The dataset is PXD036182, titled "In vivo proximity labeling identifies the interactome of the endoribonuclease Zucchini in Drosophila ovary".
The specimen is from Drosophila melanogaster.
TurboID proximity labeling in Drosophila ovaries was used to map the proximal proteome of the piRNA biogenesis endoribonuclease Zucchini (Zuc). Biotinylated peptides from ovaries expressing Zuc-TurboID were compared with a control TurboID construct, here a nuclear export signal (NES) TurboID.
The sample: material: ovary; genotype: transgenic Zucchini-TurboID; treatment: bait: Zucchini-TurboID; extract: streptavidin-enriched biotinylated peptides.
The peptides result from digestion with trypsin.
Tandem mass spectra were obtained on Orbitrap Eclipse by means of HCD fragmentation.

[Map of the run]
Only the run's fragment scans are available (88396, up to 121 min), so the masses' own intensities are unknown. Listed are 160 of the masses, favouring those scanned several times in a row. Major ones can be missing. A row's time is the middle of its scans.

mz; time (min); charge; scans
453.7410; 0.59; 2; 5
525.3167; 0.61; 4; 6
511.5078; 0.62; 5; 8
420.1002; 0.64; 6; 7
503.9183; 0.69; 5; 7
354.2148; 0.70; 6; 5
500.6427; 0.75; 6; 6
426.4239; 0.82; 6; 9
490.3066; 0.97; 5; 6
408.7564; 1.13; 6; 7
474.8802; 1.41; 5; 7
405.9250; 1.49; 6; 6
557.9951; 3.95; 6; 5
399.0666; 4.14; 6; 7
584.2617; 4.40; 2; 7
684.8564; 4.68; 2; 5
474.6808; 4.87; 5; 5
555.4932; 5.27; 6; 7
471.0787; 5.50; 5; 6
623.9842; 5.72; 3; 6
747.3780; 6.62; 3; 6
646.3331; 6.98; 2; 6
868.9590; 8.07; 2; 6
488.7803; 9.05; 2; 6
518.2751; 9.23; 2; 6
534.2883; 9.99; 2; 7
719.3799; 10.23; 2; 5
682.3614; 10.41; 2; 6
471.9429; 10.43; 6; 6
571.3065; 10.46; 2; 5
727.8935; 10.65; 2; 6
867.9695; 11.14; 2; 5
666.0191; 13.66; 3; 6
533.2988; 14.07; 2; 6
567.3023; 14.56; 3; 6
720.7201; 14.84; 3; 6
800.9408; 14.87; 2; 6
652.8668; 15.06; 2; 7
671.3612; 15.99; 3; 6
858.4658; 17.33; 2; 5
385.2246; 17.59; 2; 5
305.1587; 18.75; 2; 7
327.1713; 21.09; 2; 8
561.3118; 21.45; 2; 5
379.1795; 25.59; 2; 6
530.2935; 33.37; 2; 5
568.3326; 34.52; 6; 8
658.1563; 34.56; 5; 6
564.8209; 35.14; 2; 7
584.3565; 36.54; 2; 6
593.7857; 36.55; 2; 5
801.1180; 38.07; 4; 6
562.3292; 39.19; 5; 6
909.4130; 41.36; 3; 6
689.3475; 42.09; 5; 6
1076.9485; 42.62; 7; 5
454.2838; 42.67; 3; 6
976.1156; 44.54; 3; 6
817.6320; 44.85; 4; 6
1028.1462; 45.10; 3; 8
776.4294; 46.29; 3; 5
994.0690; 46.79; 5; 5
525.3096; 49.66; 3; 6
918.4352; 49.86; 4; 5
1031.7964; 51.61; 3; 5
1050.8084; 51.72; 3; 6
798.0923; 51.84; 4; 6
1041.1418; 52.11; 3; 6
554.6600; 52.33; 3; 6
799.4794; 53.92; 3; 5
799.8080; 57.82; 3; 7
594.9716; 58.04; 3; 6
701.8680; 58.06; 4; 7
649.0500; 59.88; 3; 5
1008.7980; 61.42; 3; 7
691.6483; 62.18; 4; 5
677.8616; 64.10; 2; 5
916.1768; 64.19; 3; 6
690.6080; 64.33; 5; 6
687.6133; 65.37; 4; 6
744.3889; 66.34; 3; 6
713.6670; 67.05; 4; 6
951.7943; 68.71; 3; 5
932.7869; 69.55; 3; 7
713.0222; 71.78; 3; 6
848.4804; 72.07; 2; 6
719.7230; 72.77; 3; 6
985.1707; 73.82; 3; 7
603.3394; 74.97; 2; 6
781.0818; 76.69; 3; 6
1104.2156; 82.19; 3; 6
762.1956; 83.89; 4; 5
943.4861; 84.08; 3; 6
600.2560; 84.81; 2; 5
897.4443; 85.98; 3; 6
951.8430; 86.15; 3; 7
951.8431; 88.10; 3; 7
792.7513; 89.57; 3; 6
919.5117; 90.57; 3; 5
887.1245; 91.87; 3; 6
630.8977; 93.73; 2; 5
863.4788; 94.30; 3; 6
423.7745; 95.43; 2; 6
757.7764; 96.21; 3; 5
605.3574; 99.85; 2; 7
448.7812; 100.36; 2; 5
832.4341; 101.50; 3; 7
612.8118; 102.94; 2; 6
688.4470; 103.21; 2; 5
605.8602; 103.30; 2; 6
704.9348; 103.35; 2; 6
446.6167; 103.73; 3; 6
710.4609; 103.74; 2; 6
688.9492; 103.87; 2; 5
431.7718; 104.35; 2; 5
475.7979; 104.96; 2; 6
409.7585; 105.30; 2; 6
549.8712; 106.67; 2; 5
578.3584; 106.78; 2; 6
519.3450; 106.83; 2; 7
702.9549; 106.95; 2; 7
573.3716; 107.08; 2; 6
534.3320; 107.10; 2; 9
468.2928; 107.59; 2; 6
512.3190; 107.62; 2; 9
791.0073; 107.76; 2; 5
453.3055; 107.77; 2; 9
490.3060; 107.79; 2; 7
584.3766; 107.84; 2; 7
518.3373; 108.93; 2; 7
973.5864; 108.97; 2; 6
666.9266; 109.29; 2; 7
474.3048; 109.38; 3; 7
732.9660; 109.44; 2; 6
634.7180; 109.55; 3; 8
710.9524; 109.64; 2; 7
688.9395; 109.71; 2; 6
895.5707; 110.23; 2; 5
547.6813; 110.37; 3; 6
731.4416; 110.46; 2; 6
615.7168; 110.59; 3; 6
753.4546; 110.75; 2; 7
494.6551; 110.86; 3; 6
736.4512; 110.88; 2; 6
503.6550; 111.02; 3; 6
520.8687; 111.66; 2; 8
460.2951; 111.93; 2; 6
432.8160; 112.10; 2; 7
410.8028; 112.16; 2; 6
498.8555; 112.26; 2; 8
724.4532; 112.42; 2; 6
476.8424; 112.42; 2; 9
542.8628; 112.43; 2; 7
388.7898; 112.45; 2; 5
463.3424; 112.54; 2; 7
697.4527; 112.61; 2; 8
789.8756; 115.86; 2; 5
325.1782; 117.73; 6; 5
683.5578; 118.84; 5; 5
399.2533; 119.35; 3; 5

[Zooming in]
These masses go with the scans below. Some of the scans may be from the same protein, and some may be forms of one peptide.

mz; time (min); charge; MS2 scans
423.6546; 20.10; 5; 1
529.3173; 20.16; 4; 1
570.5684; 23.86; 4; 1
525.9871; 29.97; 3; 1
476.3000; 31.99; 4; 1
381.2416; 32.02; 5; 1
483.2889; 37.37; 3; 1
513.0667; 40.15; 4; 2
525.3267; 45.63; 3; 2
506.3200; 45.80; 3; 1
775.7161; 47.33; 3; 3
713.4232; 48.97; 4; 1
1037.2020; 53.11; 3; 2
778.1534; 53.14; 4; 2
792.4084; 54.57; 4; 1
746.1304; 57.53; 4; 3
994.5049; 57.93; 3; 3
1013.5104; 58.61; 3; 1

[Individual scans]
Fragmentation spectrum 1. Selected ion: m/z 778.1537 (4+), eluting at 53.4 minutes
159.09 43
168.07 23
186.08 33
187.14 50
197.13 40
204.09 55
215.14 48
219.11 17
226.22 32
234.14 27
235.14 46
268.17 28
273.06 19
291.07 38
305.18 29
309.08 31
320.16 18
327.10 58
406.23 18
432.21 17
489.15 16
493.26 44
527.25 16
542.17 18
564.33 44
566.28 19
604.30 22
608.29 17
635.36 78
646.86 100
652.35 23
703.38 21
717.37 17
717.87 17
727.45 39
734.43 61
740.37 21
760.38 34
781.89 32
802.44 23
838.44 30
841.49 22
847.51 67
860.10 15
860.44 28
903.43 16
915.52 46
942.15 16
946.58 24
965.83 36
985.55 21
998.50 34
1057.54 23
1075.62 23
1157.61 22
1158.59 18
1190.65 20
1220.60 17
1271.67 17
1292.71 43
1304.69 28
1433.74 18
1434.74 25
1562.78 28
Proposed sequence: ITAFVPRDGSLNYIEENDEVLVAGFGRK (99%)
Source protein: Small ribosomal subunit protein uS12 (RpS23, Q8T3U2)
Fragment annotation: 187.14 (a2+), 197.13 (b2-H2O+), 215.14 (b2+), 268.17 (b3-H2O+), 320.16 (TAF internal), 564.33 (y5+), 635.36 (y6+), 717.37 (y13++), 717.87 (b13++), 734.43 (y7+), 781.89 (y14++), 838.44 (y15++), 847.51 (y8+), 860.10 (y23+++), 860.44 (y23+++ iso1), 942.15 (y25+++), 946.58 (y9+), 965.83 (y26+++), 1075.62 (y10+), 1190.65 (y11+), 1271.67 (b12+), 1304.69 (y12+), 1433.74 (y13+), 1434.74 (b13+), 1562.78 (y14+)

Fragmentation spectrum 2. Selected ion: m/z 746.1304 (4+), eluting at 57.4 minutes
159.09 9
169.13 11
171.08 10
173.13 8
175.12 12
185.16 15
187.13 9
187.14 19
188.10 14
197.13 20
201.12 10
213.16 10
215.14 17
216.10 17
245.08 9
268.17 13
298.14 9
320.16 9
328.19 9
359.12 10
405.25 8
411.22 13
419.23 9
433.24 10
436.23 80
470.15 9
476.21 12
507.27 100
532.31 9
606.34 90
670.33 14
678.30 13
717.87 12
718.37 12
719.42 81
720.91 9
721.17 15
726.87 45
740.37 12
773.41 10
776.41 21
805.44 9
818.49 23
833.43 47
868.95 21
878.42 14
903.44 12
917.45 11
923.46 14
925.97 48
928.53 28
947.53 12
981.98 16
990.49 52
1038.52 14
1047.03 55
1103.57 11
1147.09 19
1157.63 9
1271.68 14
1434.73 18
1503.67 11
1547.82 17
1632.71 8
Against scan 1, this peptide measures about 128.09 Da lighter. The peaks in common include scan 1's b2+, b12+, b13+ and b13++. Shifted by that mass: scan 1's y5+ to 436.23 (y4+ here), y6+ to 507.27 (y5+ here), y7+ to 606.34 (y6+ here), y8+ to 719.42 (y7+ here), y9+ to 818.49 (y8+ here).
Proposed sequence: ITAFVPRDGSLNYIEENDEVLVAGFGR (99%)
Source protein: Small ribosomal subunit protein uS12 (RpS23, Q8T3U2)
Fragment annotation: 173.13 (SL-CO internal), 175.12 (y1+), 185.16 (VL-CO internal), 187.14 (a2+), 197.13 (b2-H2O+), 201.12 (SL internal), 213.16 (VL internal), 215.14 (b2+), 245.08 (DE internal), 268.17 (b3-H2O+), 320.16 (TAF internal), 359.12 (END internal), 405.25 (a4+), 419.23 (TAFV internal), 433.24 (b4+), 436.23 (y4+), 507.27 (y5+), 532.31 (b5+), 606.34 (y6+), 717.87 (b13++), 718.37 (b13++ iso1), 719.42 (y7+), 818.49 (y8+), 947.53 (y9+), 1157.63 (b11+), 1271.68 (b12+), 1434.73 (b13+), 1547.82 (b14+)

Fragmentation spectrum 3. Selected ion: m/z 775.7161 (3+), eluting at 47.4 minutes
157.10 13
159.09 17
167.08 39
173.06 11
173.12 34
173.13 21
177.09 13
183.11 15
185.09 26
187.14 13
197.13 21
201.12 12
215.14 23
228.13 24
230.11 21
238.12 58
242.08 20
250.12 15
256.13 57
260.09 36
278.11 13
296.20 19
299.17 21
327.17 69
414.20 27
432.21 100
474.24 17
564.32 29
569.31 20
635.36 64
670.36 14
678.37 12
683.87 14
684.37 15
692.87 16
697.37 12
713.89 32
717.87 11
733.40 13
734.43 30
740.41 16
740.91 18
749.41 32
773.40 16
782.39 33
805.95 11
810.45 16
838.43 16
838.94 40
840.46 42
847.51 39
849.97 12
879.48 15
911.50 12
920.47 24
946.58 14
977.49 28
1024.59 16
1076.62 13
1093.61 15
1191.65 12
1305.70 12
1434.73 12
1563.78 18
Against scan 1, this peptide measures about 784.46 Da lighter. Shared peaks include that scan's y5+, y6+, y7+, y8+, y9+ and y15++.
Proposed sequence: DGSLNYIEENDEVLVAGFGRK (90%)
Source protein: Small ribosomal subunit protein uS12 (RpS23, Q8T3U2)
Fragment annotation: 173.06 (b2+), 242.08 (b3-H2O+), 260.09 (b3+), 564.32 (y5+), 635.36 (y6+), 734.43 (y7+), 838.43 (y15++), 847.51 (y8+), 946.58 (y9+)

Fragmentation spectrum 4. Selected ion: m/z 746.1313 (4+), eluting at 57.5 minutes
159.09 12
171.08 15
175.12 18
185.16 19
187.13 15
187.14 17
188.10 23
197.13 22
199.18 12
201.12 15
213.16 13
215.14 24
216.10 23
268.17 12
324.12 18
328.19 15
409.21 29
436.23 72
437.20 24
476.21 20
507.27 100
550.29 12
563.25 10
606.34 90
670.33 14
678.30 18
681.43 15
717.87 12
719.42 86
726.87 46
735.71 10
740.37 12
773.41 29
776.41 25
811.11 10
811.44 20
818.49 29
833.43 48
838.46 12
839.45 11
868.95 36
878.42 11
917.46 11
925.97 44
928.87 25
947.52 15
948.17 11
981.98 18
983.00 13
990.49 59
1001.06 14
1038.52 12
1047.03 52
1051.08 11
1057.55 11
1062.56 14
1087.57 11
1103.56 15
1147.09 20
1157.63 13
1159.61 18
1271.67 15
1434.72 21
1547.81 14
The same precursor as scan 2 and at about the same time. Recurring here: scan 2's b14+, y1+, y4+, y5+, y6+, y7+, y8+ and y9+.
Proposed sequence: ITAFVPRDGSLNYIEENDEVLVAGFGR (99%)
Source protein: Small ribosomal subunit protein uS12 (RpS23, Q8T3U2)
Fragment annotation: 175.12 (y1+), 187.14 (a2+), 197.13 (b2-H2O+), 215.14 (b2+), 268.17 (b3-H2O+), 436.23 (y4+), 507.27 (y5+), 606.34 (y6+), 717.87 (b13++), 719.42 (y7+), 818.49 (y8+), 947.52 (y9+), 1062.56 (y10+), 1157.63 (b11+), 1271.67 (b12+), 1547.81 (b14+)

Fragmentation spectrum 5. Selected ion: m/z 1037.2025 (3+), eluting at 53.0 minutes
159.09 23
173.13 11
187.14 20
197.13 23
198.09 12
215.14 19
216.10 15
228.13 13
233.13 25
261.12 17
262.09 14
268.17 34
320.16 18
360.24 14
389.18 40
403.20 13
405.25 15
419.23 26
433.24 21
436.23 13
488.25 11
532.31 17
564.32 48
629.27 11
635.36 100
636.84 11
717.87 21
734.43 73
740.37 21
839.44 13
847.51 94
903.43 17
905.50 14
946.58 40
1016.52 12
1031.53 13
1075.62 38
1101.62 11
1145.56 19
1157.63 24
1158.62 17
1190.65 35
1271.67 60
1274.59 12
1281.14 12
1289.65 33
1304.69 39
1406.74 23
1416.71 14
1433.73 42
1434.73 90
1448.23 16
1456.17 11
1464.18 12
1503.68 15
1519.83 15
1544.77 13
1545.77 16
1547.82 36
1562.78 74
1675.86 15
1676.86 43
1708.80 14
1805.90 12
The same neutral mass as scan 1, in a different charge state and at about the same time. The peaks in common include that scan's y7+, y8+, y9+, y10+, y11+, y12+, y13+ and y14+.
Proposed sequence: ITAFVPRDGSLNYIEENDEVLVAGFGRK (99%)
Source protein: Small ribosomal subunit protein uS12 (RpS23, Q8T3U2)
Fragment annotation: 187.14 (a2+), 197.13 (b2-H2O+), 215.14 (b2+), 228.13 (LN internal), 268.17 (b3-H2O+), 320.16 (TAF internal), 360.24 (y3+), 405.25 (a4+), 419.23 (TAFV internal), 433.24 (b4+), 532.31 (b5+), 564.32 (y5+), 635.36 (y6+), 717.87 (b13++), 734.43 (y7+), 847.51 (y8+), 946.58 (y9+), 1031.53 (prec-NH3+++), 1075.62 (y10+), 1157.63 (b11+), 1190.65 (y11+), 1271.67 (b12+), 1281.14 (y23-NH3++), 1289.65 (y23++), 1304.69 (y12+), 1406.74 (a13+), 1433.73 (y13+), 1434.73 (b13+), 1448.23 (y26++), 1519.83 (a14+), 1544.77 (y14-H2O+), 1545.77 (y14-NH3+), 1547.82 (b14+), 1562.78 (y14+), 1675.86 (y15+), 1676.86 (b15+), 1805.90 (b16+)

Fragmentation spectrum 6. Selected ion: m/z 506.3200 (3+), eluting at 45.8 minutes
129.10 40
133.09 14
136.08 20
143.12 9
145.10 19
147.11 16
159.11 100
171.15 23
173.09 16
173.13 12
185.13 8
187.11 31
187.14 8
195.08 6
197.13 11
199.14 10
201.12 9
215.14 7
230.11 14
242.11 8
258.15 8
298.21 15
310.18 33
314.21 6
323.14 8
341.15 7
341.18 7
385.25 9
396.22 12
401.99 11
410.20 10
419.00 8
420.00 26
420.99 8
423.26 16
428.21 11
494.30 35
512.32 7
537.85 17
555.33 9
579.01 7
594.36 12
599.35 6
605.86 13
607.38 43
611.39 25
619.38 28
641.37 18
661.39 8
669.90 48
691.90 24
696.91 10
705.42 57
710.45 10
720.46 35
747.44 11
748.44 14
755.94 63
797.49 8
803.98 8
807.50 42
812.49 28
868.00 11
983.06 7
Proposed sequence: VVKVANVSLLALYK (99%)
Source protein: Small ribosomal subunit protein uS12 (RpS23, Q8T3U2)
Fragment annotation: 129.10 (y1-H2O+), 136.08 (Y immonium), 147.11 (y1+), 171.15 (a2+), 199.14 (b2+), 298.21 (LLA internal), 310.18 (y2+), 314.21 (SLL internal), 385.25 (SLLA internal), 423.26 (y3+), 494.30 (y4+), 594.36 (b6-NH3+), 607.38 (y5+), 611.39 (b6+), 710.45 (b7+), 720.46 (y6+), 797.49 (b8+), 807.50 (y7+)

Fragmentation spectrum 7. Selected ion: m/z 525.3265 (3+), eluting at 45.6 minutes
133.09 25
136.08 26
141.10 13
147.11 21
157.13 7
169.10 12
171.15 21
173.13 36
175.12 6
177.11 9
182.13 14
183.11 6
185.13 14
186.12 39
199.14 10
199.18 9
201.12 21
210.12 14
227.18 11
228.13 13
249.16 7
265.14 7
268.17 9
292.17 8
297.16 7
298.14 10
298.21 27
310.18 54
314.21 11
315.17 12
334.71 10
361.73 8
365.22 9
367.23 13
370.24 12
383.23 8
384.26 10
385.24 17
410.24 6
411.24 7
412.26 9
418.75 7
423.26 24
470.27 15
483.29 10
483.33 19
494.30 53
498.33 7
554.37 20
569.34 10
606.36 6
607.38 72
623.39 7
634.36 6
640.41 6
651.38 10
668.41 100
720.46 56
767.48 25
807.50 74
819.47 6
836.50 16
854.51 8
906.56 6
Compared with scan 6, the neutral mass is about 57.02 Da heavier. The peaks in common include that scan's b2+, y1+, y2+, y3+, y4+, y5+, y6+ and y7+. Moved by the same mass: that scan's b6+ to 668.41, b7+ to 767.48, b8+ to 854.51.
Proposed sequence: VVK[+57.0215]VANVSLLALYK (65%); else [+57.0215]-VVKVANVSLLALYK (20%)
These differ only in where the modification sits.
Source protein: Small ribosomal subunit protein uS12 (RpS23, Q8T3U2)
Fragment annotation (best match): 136.08 (Y immonium), 147.11 (y1+), 157.13 (LA-CO internal), 171.15 (a2+), 173.13 (SL-CO internal), 183.11 (SL-H2O internal), 185.13 (LA internal), 199.14 (b2+), 199.18 (LL-CO internal), 201.12 (SL internal), 227.18 (LL internal), 292.17 (y2-H2O+), 298.21 (LLA internal), 310.18 (y2+), 314.21 (SLL internal), 334.71 (b6++), 367.23 (b3-NH3+), 384.26 (b3+), 385.24 (SLLA internal), 418.75 (b8-H2O++), 423.26 (y3+), 470.27 (K[+57.0215]VAN internal), 483.33 (b4+), 494.30 (y4+), 554.37 (b5+), 607.38 (y5+), 640.41 (a6+), 651.38 (b6-NH3+), 668.41 (b6+), 720.46 (y6+), 767.48 (b7+), 807.50 (y7+), 836.50 (b8-H2O+), 854.51 (b8+), 906.56 (y8+)

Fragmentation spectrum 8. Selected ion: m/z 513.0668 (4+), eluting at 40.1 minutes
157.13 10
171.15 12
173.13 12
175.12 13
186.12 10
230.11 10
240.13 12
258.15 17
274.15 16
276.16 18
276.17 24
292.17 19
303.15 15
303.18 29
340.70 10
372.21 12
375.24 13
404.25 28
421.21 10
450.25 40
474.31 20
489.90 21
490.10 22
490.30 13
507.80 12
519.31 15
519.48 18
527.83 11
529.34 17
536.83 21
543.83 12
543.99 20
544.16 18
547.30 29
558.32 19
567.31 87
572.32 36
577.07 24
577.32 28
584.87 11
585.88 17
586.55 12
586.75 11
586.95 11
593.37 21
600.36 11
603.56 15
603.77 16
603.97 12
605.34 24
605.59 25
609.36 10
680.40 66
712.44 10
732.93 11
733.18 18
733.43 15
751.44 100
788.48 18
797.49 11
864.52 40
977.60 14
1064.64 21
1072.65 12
Proposed sequence: FKVVKVANVSLLALYKEK (99%)
Source protein: Small ribosomal subunit protein uS12 (RpS23, Q8T3U2)
Fragment annotation: 258.15 (y2-H2O+), 276.16 (y2+), 276.17 (b2+), 292.17 (YK internal), 340.70 (y5++), 375.24 (b3+), 404.25 (y3+), 421.21 (YKE internal), 474.31 (b4+), 527.83 (b10-H2O++), 536.83 (b10++), 567.31 (y4+), 593.37 (b11++), 680.40 (y5+), 733.43 (y6-H2O+), 751.44 (y6+), 788.48 (y14++), 864.52 (y7+), 977.60 (y8+), 1064.64 (y9+), 1072.65 (b10+)

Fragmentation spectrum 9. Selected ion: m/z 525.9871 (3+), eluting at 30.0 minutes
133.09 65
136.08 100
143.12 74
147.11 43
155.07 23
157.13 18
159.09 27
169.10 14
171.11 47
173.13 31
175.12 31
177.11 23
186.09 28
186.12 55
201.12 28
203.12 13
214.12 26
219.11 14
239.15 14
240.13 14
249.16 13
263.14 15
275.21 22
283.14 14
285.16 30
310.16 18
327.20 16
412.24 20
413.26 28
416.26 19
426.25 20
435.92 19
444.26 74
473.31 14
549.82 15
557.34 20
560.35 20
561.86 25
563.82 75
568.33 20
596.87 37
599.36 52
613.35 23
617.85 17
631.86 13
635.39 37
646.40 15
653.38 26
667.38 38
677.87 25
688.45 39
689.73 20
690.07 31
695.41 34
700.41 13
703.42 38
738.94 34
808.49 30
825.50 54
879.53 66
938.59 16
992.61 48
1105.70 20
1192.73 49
Proposed sequence: VANVSLLALYKEKK (99%)
Source protein: Small ribosomal subunit protein uS12 (RpS23, Q8T3U2)
Fragment annotation: 136.08 (Y immonium), 143.12 (a2+), 147.11 (y1+), 171.11 (b2+), 275.21 (y2+), 285.16 (b3+), 596.87 (y10++), 646.40 (y11++), 695.41 (y5+), 703.42 (y12++), 738.94 (y13++), 808.49 (y6+), 879.53 (y7+), 992.61 (y8+), 1105.70 (y9+), 1192.73 (y10+)

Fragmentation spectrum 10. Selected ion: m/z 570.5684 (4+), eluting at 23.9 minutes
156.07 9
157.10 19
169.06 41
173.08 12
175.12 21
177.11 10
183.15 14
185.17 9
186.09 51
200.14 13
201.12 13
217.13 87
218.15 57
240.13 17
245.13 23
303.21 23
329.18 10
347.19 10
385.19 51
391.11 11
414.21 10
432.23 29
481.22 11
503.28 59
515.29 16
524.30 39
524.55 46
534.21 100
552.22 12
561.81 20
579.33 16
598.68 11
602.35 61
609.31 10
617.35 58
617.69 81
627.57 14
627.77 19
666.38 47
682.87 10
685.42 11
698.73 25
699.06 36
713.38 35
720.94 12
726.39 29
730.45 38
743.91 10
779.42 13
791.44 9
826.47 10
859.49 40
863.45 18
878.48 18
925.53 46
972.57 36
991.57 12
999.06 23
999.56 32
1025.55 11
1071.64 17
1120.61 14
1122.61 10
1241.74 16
Proposed sequence: ANPFGGASHAKGIVLEKVGVEAK (99%)
Source protein: Small ribosomal subunit protein uS12 (RpS23, Q8T3U2)
Fragment annotation: 169.06 (b2-NH3+), 186.09 (b2+), 200.14 (y2-H2O+), 201.12 (y2-NH3+), 218.15 (y2+), 329.18 (y3-H2O+), 347.19 (y3+), 503.28 (y5+), 524.30 (y21++++), 524.55 (y21++++ iso1), 602.35 (y6+), 617.35 (y19+++), 617.69 (y19+++ iso1), 666.38 (y20+++), 685.42 (y13++), 698.73 (y21+++), 699.06 (y21+++ iso1), 720.94 (y14++), 730.45 (y7+), 859.49 (y8+), 925.53 (y19++), 972.57 (y9+), 999.06 (y20++), 999.56 (y20++ iso1), 1071.64 (y10+), 1241.74 (y12+)

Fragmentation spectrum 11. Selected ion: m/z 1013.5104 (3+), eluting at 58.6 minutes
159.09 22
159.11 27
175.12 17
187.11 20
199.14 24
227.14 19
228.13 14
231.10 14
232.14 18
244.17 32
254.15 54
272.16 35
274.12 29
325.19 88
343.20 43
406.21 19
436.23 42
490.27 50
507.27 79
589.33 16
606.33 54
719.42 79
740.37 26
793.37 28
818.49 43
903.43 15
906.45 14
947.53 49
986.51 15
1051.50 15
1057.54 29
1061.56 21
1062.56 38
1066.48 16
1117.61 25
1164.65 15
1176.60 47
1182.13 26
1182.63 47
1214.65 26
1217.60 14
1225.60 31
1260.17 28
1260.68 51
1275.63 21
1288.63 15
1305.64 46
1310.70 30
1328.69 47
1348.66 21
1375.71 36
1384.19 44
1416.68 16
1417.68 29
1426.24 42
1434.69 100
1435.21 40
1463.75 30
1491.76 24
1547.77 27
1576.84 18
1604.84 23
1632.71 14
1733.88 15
Against scan 4, the neutral mass is about 57.01 Da heavier. Shared peaks include that scan's y1+, y4+, y5+, y6+, y7+, y8+, y9+ and y10+. Shifted by that mass: that scan's b11+ to 1214.65, b12+ to 1328.69, b14+ to 1604.84.
Proposed sequence: [+57.0215]-ITAFVPRDGSLNYIEENDEVLVAGFGR (70%)
Source protein: Small ribosomal subunit protein uS12 (RpS23, Q8T3U2), if the peptide is right
Fragment annotation: 175.12 (y1+), 228.13 (LN internal), 232.14 (y2+), 244.17 (a2+), 254.15 (b2-H2O+), 272.16 (b2+), 325.19 (b3-H2O+), 343.20 (b3+), 436.23 (y4+), 490.27 (b4+), 507.27 (y5+), 589.33 (b5+), 606.33 (y6+), 719.42 (y7+), 818.49 (y8+), 947.53 (y9+), 1062.56 (y10+), 1176.60 (y11+), 1214.65 (b11+), 1225.60 (y22++), 1305.64 (y12+), 1328.69 (b12+), 1348.66 (y24++), 1384.19 (y25++), 1416.68 (y13-H2O+), 1434.69 (y13+), 1463.75 (a13+), 1491.76 (b13+), 1547.77 (y14+), 1576.84 (a14+), 1604.84 (b14+), 1733.88 (b15+)

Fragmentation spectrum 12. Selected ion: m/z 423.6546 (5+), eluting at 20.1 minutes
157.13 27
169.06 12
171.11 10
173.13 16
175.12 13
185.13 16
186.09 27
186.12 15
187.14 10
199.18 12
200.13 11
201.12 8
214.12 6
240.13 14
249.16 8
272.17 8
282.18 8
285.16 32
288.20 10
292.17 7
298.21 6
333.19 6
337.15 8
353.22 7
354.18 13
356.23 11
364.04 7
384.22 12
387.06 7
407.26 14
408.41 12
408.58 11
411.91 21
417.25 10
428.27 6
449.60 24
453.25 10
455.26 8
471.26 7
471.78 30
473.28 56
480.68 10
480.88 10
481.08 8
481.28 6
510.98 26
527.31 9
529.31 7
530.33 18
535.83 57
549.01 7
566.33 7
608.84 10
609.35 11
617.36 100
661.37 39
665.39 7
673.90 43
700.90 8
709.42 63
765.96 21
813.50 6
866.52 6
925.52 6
Compared with scan 9, the neutral mass is about 538.30 Da heavier. Recurring here: scan 9's b2+ and b3+. Moved by the same mass: scan 9's y2+ to 813.50 (y6+ here).
Proposed sequence: VANVSLLALYKEKKERPR (99%)
Source protein: Small ribosomal subunit protein uS12 (RpS23, Q8T3U2)
Fragment annotation: 157.13 (LA-CO internal), 171.11 (b2+), 173.13 (SL-CO internal), 175.12 (y1+), 185.13 (LA internal), 186.09 (AN internal), 186.12 (NV-CO internal), 201.12 (SL internal), 214.12 (NV internal), 272.17 (y2+), 285.16 (b3+), 292.17 (YK internal), 298.21 (LLA internal), 356.23 (a4+), 384.22 (b4+), 407.26 (y6++), 411.91 (y9+++), 428.27 (y3+), 449.60 (y10+++), 453.25 (b5-H2O+), 471.26 (b5+), 471.78 (y7++), 473.28 (y11+++), 510.98 (y12+++), 527.31 (y8-NH3++), 535.83 (y8++), 566.33 (b6-H2O+), 608.84 (y9-NH3++), 609.35 (y9-NH3++ iso1), 617.36 (y9++), 665.39 (y10-NH3++), 673.90 (y10++), 700.90 (y11-NH3++), 709.42 (y11++), 765.96 (y12++), 813.50 (y6+), 925.52 (y7-NH3+)

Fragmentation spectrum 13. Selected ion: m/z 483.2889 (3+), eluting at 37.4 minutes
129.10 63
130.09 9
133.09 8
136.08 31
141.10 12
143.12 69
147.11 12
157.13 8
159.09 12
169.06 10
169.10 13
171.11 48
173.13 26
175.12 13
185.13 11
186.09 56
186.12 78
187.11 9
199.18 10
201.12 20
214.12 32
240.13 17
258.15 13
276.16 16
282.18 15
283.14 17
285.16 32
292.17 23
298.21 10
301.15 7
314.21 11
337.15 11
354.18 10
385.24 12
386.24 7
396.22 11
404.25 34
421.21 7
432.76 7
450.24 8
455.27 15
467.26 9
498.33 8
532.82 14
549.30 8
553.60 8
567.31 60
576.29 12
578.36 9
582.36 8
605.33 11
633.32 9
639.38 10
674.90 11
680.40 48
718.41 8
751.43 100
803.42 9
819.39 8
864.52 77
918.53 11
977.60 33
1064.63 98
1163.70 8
Compared with scan 9, the neutral mass is about 128.09 Da lighter. The peaks in common include scan 9's b2+, b3+ and y1+. Shifted by that mass: that scan's y5+ to 567.31 (y4+ here), y6+ to 680.40 (y5+ here), y7+ to 751.43 (y6+ here), y8+ to 864.52 (y7+ here), y9+ to 977.60 (y8+ here).
Proposed sequence: VANVSLLALYKEK (99%)
Source protein: Small ribosomal subunit protein uS12 (RpS23, Q8T3U2)
Fragment annotation: 129.10 (y1-H2O+), 130.09 (y1-NH3+), 136.08 (Y immonium), 143.12 (a2+), 147.11 (y1+), 157.13 (LA-CO internal), 169.10 (VS-H2O internal), 171.11 (b2+), 173.13 (SL-CO internal), 185.13 (LA internal), 186.09 (AN internal), 186.12 (NV-CO internal), 187.11 (VS internal), 201.12 (SL internal), 214.12 (NV internal), 258.15 (y2-H2O+), 276.16 (y2+), 283.14 (NVS-H2O internal), 285.16 (b3+), 292.17 (YK internal), 298.21 (LLA internal), 301.15 (NVS internal), 314.21 (SLL internal), 385.24 (SLLA internal), 386.24 (y3-H2O+), 404.25 (y3+), 421.21 (YKE internal), 432.76 (y7++), 532.82 (y9++), 549.30 (y4-H2O+), 567.31 (y4+), 582.36 (y10++), 639.38 (y11++), 674.90 (y12++), 680.40 (y5+), 751.43 (y6+), 864.52 (y7+), 977.60 (y8+), 1064.63 (y9+), 1163.70 (y10+)

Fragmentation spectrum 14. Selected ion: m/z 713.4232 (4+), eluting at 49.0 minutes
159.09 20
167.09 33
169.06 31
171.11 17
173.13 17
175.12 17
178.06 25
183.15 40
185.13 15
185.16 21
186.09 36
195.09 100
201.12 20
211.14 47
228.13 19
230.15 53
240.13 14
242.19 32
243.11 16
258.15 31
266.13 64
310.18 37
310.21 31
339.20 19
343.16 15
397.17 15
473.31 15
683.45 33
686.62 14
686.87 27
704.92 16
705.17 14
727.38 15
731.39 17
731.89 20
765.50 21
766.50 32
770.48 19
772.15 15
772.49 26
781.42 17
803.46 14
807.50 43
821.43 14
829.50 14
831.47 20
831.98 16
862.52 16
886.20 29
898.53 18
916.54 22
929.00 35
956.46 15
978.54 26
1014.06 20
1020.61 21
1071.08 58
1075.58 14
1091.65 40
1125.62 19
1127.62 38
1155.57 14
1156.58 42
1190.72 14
Proposed sequence: GHAVGDIPGVRFKVVKVANVSLLALYK (90%)
Source protein: Small ribosomal subunit protein uS12 (RpS23, Q8T3U2)
Fragment annotation: 167.09 (a2+), 195.09 (b2+), 228.13 (AVG internal), 266.13 (b3+), 310.18 (y2+), 343.16 (AVGD internal), 772.15 (y21+++), 772.49 (y21+++ iso1), 807.50 (y7+), 829.50 (y23+++), 862.52 (y24+++), 886.20 (y25+++), 1020.61 (y9+), 1091.65 (y10+), 1190.72 (y11+)

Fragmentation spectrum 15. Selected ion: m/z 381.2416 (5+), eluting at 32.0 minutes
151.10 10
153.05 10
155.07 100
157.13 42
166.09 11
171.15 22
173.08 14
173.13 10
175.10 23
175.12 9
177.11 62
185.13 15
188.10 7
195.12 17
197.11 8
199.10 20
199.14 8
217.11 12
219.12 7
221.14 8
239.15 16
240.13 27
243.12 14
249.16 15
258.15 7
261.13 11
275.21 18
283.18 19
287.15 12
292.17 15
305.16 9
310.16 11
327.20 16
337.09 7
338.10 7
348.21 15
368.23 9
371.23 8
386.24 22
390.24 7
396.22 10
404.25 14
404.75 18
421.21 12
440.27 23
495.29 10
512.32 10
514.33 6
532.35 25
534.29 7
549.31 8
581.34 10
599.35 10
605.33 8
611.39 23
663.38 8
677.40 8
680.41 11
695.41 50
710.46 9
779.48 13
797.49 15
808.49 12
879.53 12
Compared with scan 9, this peptide measures about 326.23 Da heavier. Shared peaks include scan 9's y2+, y5+, y6+ and y7+. Moved by the same mass: scan 9's b3+ to 611.39 (b6+ here).
Proposed sequence: VVKVANVSLLALYKEKK (99%)
Source protein: Small ribosomal subunit protein uS12 (RpS23, Q8T3U2)
Fragment annotation: 171.15 (a2+), 199.14 (b2+), 275.21 (y2+), 348.21 (y5++), 386.24 (y3-H2O+), 390.24 (b8-H2O++), 404.25 (y3+), 404.75 (y6++), 421.21 (YKE internal), 440.27 (y7++), 514.33 (y4-H2O+), 532.35 (y4+), 534.29 (LYKE internal), 549.31 (YKEK internal), 611.39 (b6+), 677.40 (y5-H2O+), 695.41 (y5+), 710.46 (b7+), 779.48 (b8-H2O+), 797.49 (b8+), 808.49 (y6+), 879.53 (y7+)

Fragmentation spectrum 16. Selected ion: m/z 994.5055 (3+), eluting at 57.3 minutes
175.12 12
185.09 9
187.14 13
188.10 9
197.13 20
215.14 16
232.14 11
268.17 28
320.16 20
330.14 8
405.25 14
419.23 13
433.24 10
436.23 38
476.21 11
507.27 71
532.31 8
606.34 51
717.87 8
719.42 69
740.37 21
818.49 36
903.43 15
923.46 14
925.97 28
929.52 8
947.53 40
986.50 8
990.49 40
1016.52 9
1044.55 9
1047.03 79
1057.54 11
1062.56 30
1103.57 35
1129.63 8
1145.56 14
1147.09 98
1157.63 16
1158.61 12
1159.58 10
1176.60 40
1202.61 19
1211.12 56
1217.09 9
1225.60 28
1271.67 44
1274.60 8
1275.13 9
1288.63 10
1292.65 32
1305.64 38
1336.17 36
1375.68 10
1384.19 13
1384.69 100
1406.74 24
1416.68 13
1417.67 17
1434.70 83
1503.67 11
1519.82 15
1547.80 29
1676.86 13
The same neutral mass as scan 4, at another charge and at about the same time. Recurring here: scan 4's y1+, y4+, y5+, y6+, y7+, y8+, y9+ and y10+.
Proposed sequence: ITAFVPRDGSLNYIEENDEVLVAGFGR (99%)
Source protein: Small ribosomal subunit protein uS12 (RpS23, Q8T3U2)
Fragment annotation: 175.12 (y1+), 187.14 (a2+), 197.13 (b2-H2O+), 215.14 (b2+), 232.14 (y2+), 268.17 (b3-H2O+), 320.16 (TAF internal), 405.25 (a4+), 419.23 (TAFV internal), 433.24 (b4+), 436.23 (y4+), 507.27 (y5+), 532.31 (b5+), 606.34 (y6+), 717.87 (b13++), 719.42 (y7+), 818.49 (y8+), 929.52 (y9-H2O+), 947.53 (y9+), 1044.55 (b10+), 1062.56 (y10+), 1129.63 (a11+), 1157.63 (b11+), 1159.58 (y11-NH3+), 1176.60 (y11+), 1217.09 (y22-NH3++), 1225.60 (y22++), 1271.67 (b12+), 1275.13 (y23++), 1288.63 (y12-NH3+), 1305.64 (y12+), 1375.68 (b25++), 1384.19 (y25++), 1416.68 (y13-H2O+), 1417.67 (y13-H2O+ iso1), 1676.86 (b15+)

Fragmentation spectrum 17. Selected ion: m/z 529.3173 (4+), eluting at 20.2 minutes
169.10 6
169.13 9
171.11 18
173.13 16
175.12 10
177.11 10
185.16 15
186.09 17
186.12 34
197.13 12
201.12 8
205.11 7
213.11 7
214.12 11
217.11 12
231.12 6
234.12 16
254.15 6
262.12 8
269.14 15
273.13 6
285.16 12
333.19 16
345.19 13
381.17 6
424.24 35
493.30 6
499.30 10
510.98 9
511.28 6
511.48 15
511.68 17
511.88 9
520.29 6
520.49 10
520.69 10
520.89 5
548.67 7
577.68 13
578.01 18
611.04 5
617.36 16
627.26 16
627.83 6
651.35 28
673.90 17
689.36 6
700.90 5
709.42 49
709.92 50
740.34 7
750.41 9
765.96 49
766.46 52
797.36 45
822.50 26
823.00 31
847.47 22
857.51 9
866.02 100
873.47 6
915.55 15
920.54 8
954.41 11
Same neutral mass as scan 12, in a different charge state and at about the same time. Shared peaks include that scan's b2+, b3+, y1+, y9++, y10++, y11++, y12++ and y12+++.
Proposed sequence: VANVSLLALYKEKKERPR (99%)
Source protein: Small ribosomal subunit protein uS12 (RpS23, Q8T3U2)
Fragment annotation: 171.11 (b2+), 175.12 (y1+), 285.16 (b3+), 510.98 (y12+++), 548.67 (y13+++), 577.68 (y14+++), 578.01 (y14+++ iso1), 617.36 (y9++), 673.90 (y10++), 700.90 (y11-NH3++), 709.42 (y11++), 709.92 (y11++ iso1), 765.96 (y12++), 766.46 (y12++ iso1), 822.50 (y13++), 823.00 (y13++ iso1), 857.51 (y14-NH3++), 866.02 (y14++), 915.55 (y15++)

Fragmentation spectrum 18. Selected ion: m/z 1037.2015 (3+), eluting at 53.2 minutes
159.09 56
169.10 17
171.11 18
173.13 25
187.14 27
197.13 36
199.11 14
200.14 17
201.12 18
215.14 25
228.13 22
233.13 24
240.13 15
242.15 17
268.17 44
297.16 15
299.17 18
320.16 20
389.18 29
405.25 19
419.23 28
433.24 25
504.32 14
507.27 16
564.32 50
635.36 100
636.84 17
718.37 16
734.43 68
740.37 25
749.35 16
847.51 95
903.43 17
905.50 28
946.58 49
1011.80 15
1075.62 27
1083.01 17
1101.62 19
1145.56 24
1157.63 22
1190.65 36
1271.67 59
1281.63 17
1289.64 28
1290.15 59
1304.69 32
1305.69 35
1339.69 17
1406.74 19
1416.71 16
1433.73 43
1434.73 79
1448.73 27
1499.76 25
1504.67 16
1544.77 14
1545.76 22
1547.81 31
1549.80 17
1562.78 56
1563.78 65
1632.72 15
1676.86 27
The same precursor as scan 5 and at about the same time. The peaks in common include scan 5's y8+, y9+, y10+, y11+, y12+, y13+, y14+ and y23++.
Proposed sequence: ITAFVPRDGSLNYIEENDEVLVAGFGRK (99%)
Source protein: Small ribosomal subunit protein uS12 (RpS23, Q8T3U2)
Fragment annotation: 171.11 (VA internal), 173.13 (SL-CO internal), 187.14 (a2+), 197.13 (b2-H2O+), 200.14 (LN-CO internal), 201.12 (SL internal), 215.14 (b2+), 228.13 (LN internal), 268.17 (b3-H2O+), 320.16 (TAF internal), 405.25 (a4+), 419.23 (TAFV internal), 433.24 (b4+), 564.32 (y5+), 635.36 (y6+), 734.43 (y7+), 847.51 (y8+), 946.58 (y9+), 1075.62 (y10+), 1157.63 (b11+), 1190.65 (y11+), 1271.67 (b12+), 1289.64 (y23++), 1290.15 (y23++ iso1), 1304.69 (y12+), 1305.69 (y12+ iso1), 1406.74 (a13+), 1416.71 (b13-H2O+), 1433.73 (y13+), 1434.73 (b13+), 1544.77 (y14-H2O+), 1545.76 (y14-NH3+), 1547.81 (b14+), 1562.78 (y14+), 1563.78 (y14+ iso1), 1676.86 (b15+)

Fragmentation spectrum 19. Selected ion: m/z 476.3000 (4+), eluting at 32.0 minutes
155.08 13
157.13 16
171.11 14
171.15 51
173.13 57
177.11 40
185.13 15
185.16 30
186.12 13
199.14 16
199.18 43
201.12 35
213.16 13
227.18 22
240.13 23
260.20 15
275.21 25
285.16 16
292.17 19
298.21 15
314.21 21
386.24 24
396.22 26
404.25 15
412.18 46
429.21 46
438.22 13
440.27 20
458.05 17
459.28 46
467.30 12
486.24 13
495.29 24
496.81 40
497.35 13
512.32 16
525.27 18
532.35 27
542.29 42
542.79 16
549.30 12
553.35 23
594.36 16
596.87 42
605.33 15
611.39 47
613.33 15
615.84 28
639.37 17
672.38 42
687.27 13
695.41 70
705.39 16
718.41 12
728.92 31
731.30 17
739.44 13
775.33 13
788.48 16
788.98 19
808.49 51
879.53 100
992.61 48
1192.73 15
Same neutral mass as scan 15, at another charge and at about the same time. Recurring here: scan 15's b6+, y2+, y3+, y4+, y5+, y6+, y7+ and y7++.
Proposed sequence: VVKVANVSLLALYKEKK (99%)
Source protein: Small ribosomal subunit protein uS12 (RpS23, Q8T3U2)
Fragment annotation: 171.15 (a2+), 199.14 (b2+), 275.21 (y2+), 285.16 (VAN internal), 298.21 (LLA internal), 314.21 (SLL internal), 386.24 (y3-H2O+), 404.25 (y3+), 440.27 (y7++), 496.81 (y8++), 497.35 (b5+), 532.35 (y4+), 549.30 (YKEK internal), 553.35 (y9++), 594.36 (b6-NH3+), 596.87 (y10++), 611.39 (b6+), 695.41 (y5+), 788.48 (y14++), 788.98 (y14++ iso1), 808.49 (y6+), 879.53 (y7+), 992.61 (y8+), 1192.73 (y10+)

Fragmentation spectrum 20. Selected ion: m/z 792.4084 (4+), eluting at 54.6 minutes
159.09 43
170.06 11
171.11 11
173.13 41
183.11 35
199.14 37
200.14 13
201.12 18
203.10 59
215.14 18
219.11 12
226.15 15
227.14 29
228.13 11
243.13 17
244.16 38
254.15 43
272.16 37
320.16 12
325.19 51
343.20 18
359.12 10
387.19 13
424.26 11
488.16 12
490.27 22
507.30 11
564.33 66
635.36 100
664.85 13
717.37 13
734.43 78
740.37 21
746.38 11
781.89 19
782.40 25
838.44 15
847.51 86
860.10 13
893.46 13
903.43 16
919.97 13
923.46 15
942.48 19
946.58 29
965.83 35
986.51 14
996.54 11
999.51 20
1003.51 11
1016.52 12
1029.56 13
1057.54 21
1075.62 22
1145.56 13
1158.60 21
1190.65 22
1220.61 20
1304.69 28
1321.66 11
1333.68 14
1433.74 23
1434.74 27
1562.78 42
Against scan 1, this peptide measures about 57.02 Da heavier. Recurring here: scan 1's y12+, y13+, y13++, y14+, y14++, y15++, y23+++ and y26+++. Shifted by that mass, divided by the ion's charge: that scan's b2+ to 272.16, b13++ to 746.38.
Proposed sequence: [+57.0215]-ITAFVPRDGSLNYIEENDEVLVAGFGRK (85%)
Source protein: Small ribosomal subunit protein uS12 (RpS23, Q8T3U2)
Fragment annotation: 171.11 (b1+), 173.13 (SL-CO internal), 183.11 (SL-H2O internal), 200.14 (LN-CO internal), 201.12 (SL internal), 215.14 (IE-CO internal), 219.11 (AF internal), 228.13 (LN internal), 243.13 (IE internal), 244.16 (a2+), 254.15 (b2-H2O+), 272.16 (b2+), 320.16 (TAF internal), 325.19 (b3-H2O+), 343.20 (b3+), 359.12 (END internal), 424.26 (y8++), 488.16 (EEND internal), 490.27 (b4+), 507.30 (y4+), 564.33 (y5+), 635.36 (y6+), 664.85 (b12++), 717.37 (y13++), 734.43 (y7+), 746.38 (b13++), 781.89 (y14++), 782.40 (y14++ iso1), 838.44 (y15++), 847.51 (y8+), 860.10 (y23+++), 919.97 (y16++), 923.46 (b16-NH3++), 946.58 (y9+), 965.83 (y26+++), 999.51 (y27+++), 1075.62 (y10+), 1190.65 (y11+), 1304.69 (y12+), 1321.66 (b24-H2O++), 1433.74 (y13+), 1434.74 (y13+ iso1), 1562.78 (y14+)

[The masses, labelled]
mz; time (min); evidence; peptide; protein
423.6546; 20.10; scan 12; VANVSLLALYKEKKERPR; RpS23
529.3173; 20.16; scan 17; VANVSLLALYKEKKERPR; RpS23
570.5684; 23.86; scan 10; ANPFGGASHAKGIVLEKVGVEAK; RpS23
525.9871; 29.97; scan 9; VANVSLLALYKEKK; RpS23
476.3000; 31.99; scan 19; VVKVANVSLLALYKEKK; RpS23
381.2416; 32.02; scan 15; VVKVANVSLLALYKEKK; RpS23
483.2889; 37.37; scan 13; VANVSLLALYKEK; RpS23
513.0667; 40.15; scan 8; FKVVKVANVSLLALYKEK; RpS23
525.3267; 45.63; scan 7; VVK[+57.0215]VANVSLLALYK (site uncertain); RpS23
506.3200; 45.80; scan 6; VVKVANVSLLALYK; RpS23
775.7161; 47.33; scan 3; DGSLNYIEENDEVLVAGFGRK; RpS23
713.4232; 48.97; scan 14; GHAVGDIPGVRFKVVKVANVSLLALYK; RpS23
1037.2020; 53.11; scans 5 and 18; ITAFVPRDGSLNYIEENDEVLVAGFGRK; RpS23
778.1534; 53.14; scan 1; ITAFVPRDGSLNYIEENDEVLVAGFGRK; RpS23
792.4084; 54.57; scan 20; [+57.0215]-ITAFVPRDGSLNYIEENDEVLVAGFGRK; RpS23
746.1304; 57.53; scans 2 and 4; ITAFVPRDGSLNYIEENDEVLVAGFGR; RpS23
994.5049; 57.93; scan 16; ITAFVPRDGSLNYIEENDEVLVAGFGR; RpS23
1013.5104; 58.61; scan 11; [+57.0215]-ITAFVPRDGSLNYIEENDEVLVAGFGR (uncertain); RpS23, if the peptide is right

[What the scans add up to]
- Scans 1, 2, 3, 4, 5, 6, 7, 8, 9, 10, 12, 13, 14, 15, 16, 17, 18, 19 and 20: 11 peptides of Small ribosomal subunit protein uS12 (RpS23, Q8T3U2). These scans cover residues 38-60 and 81-142 of its 143 residues. Scan 11 may belong here too.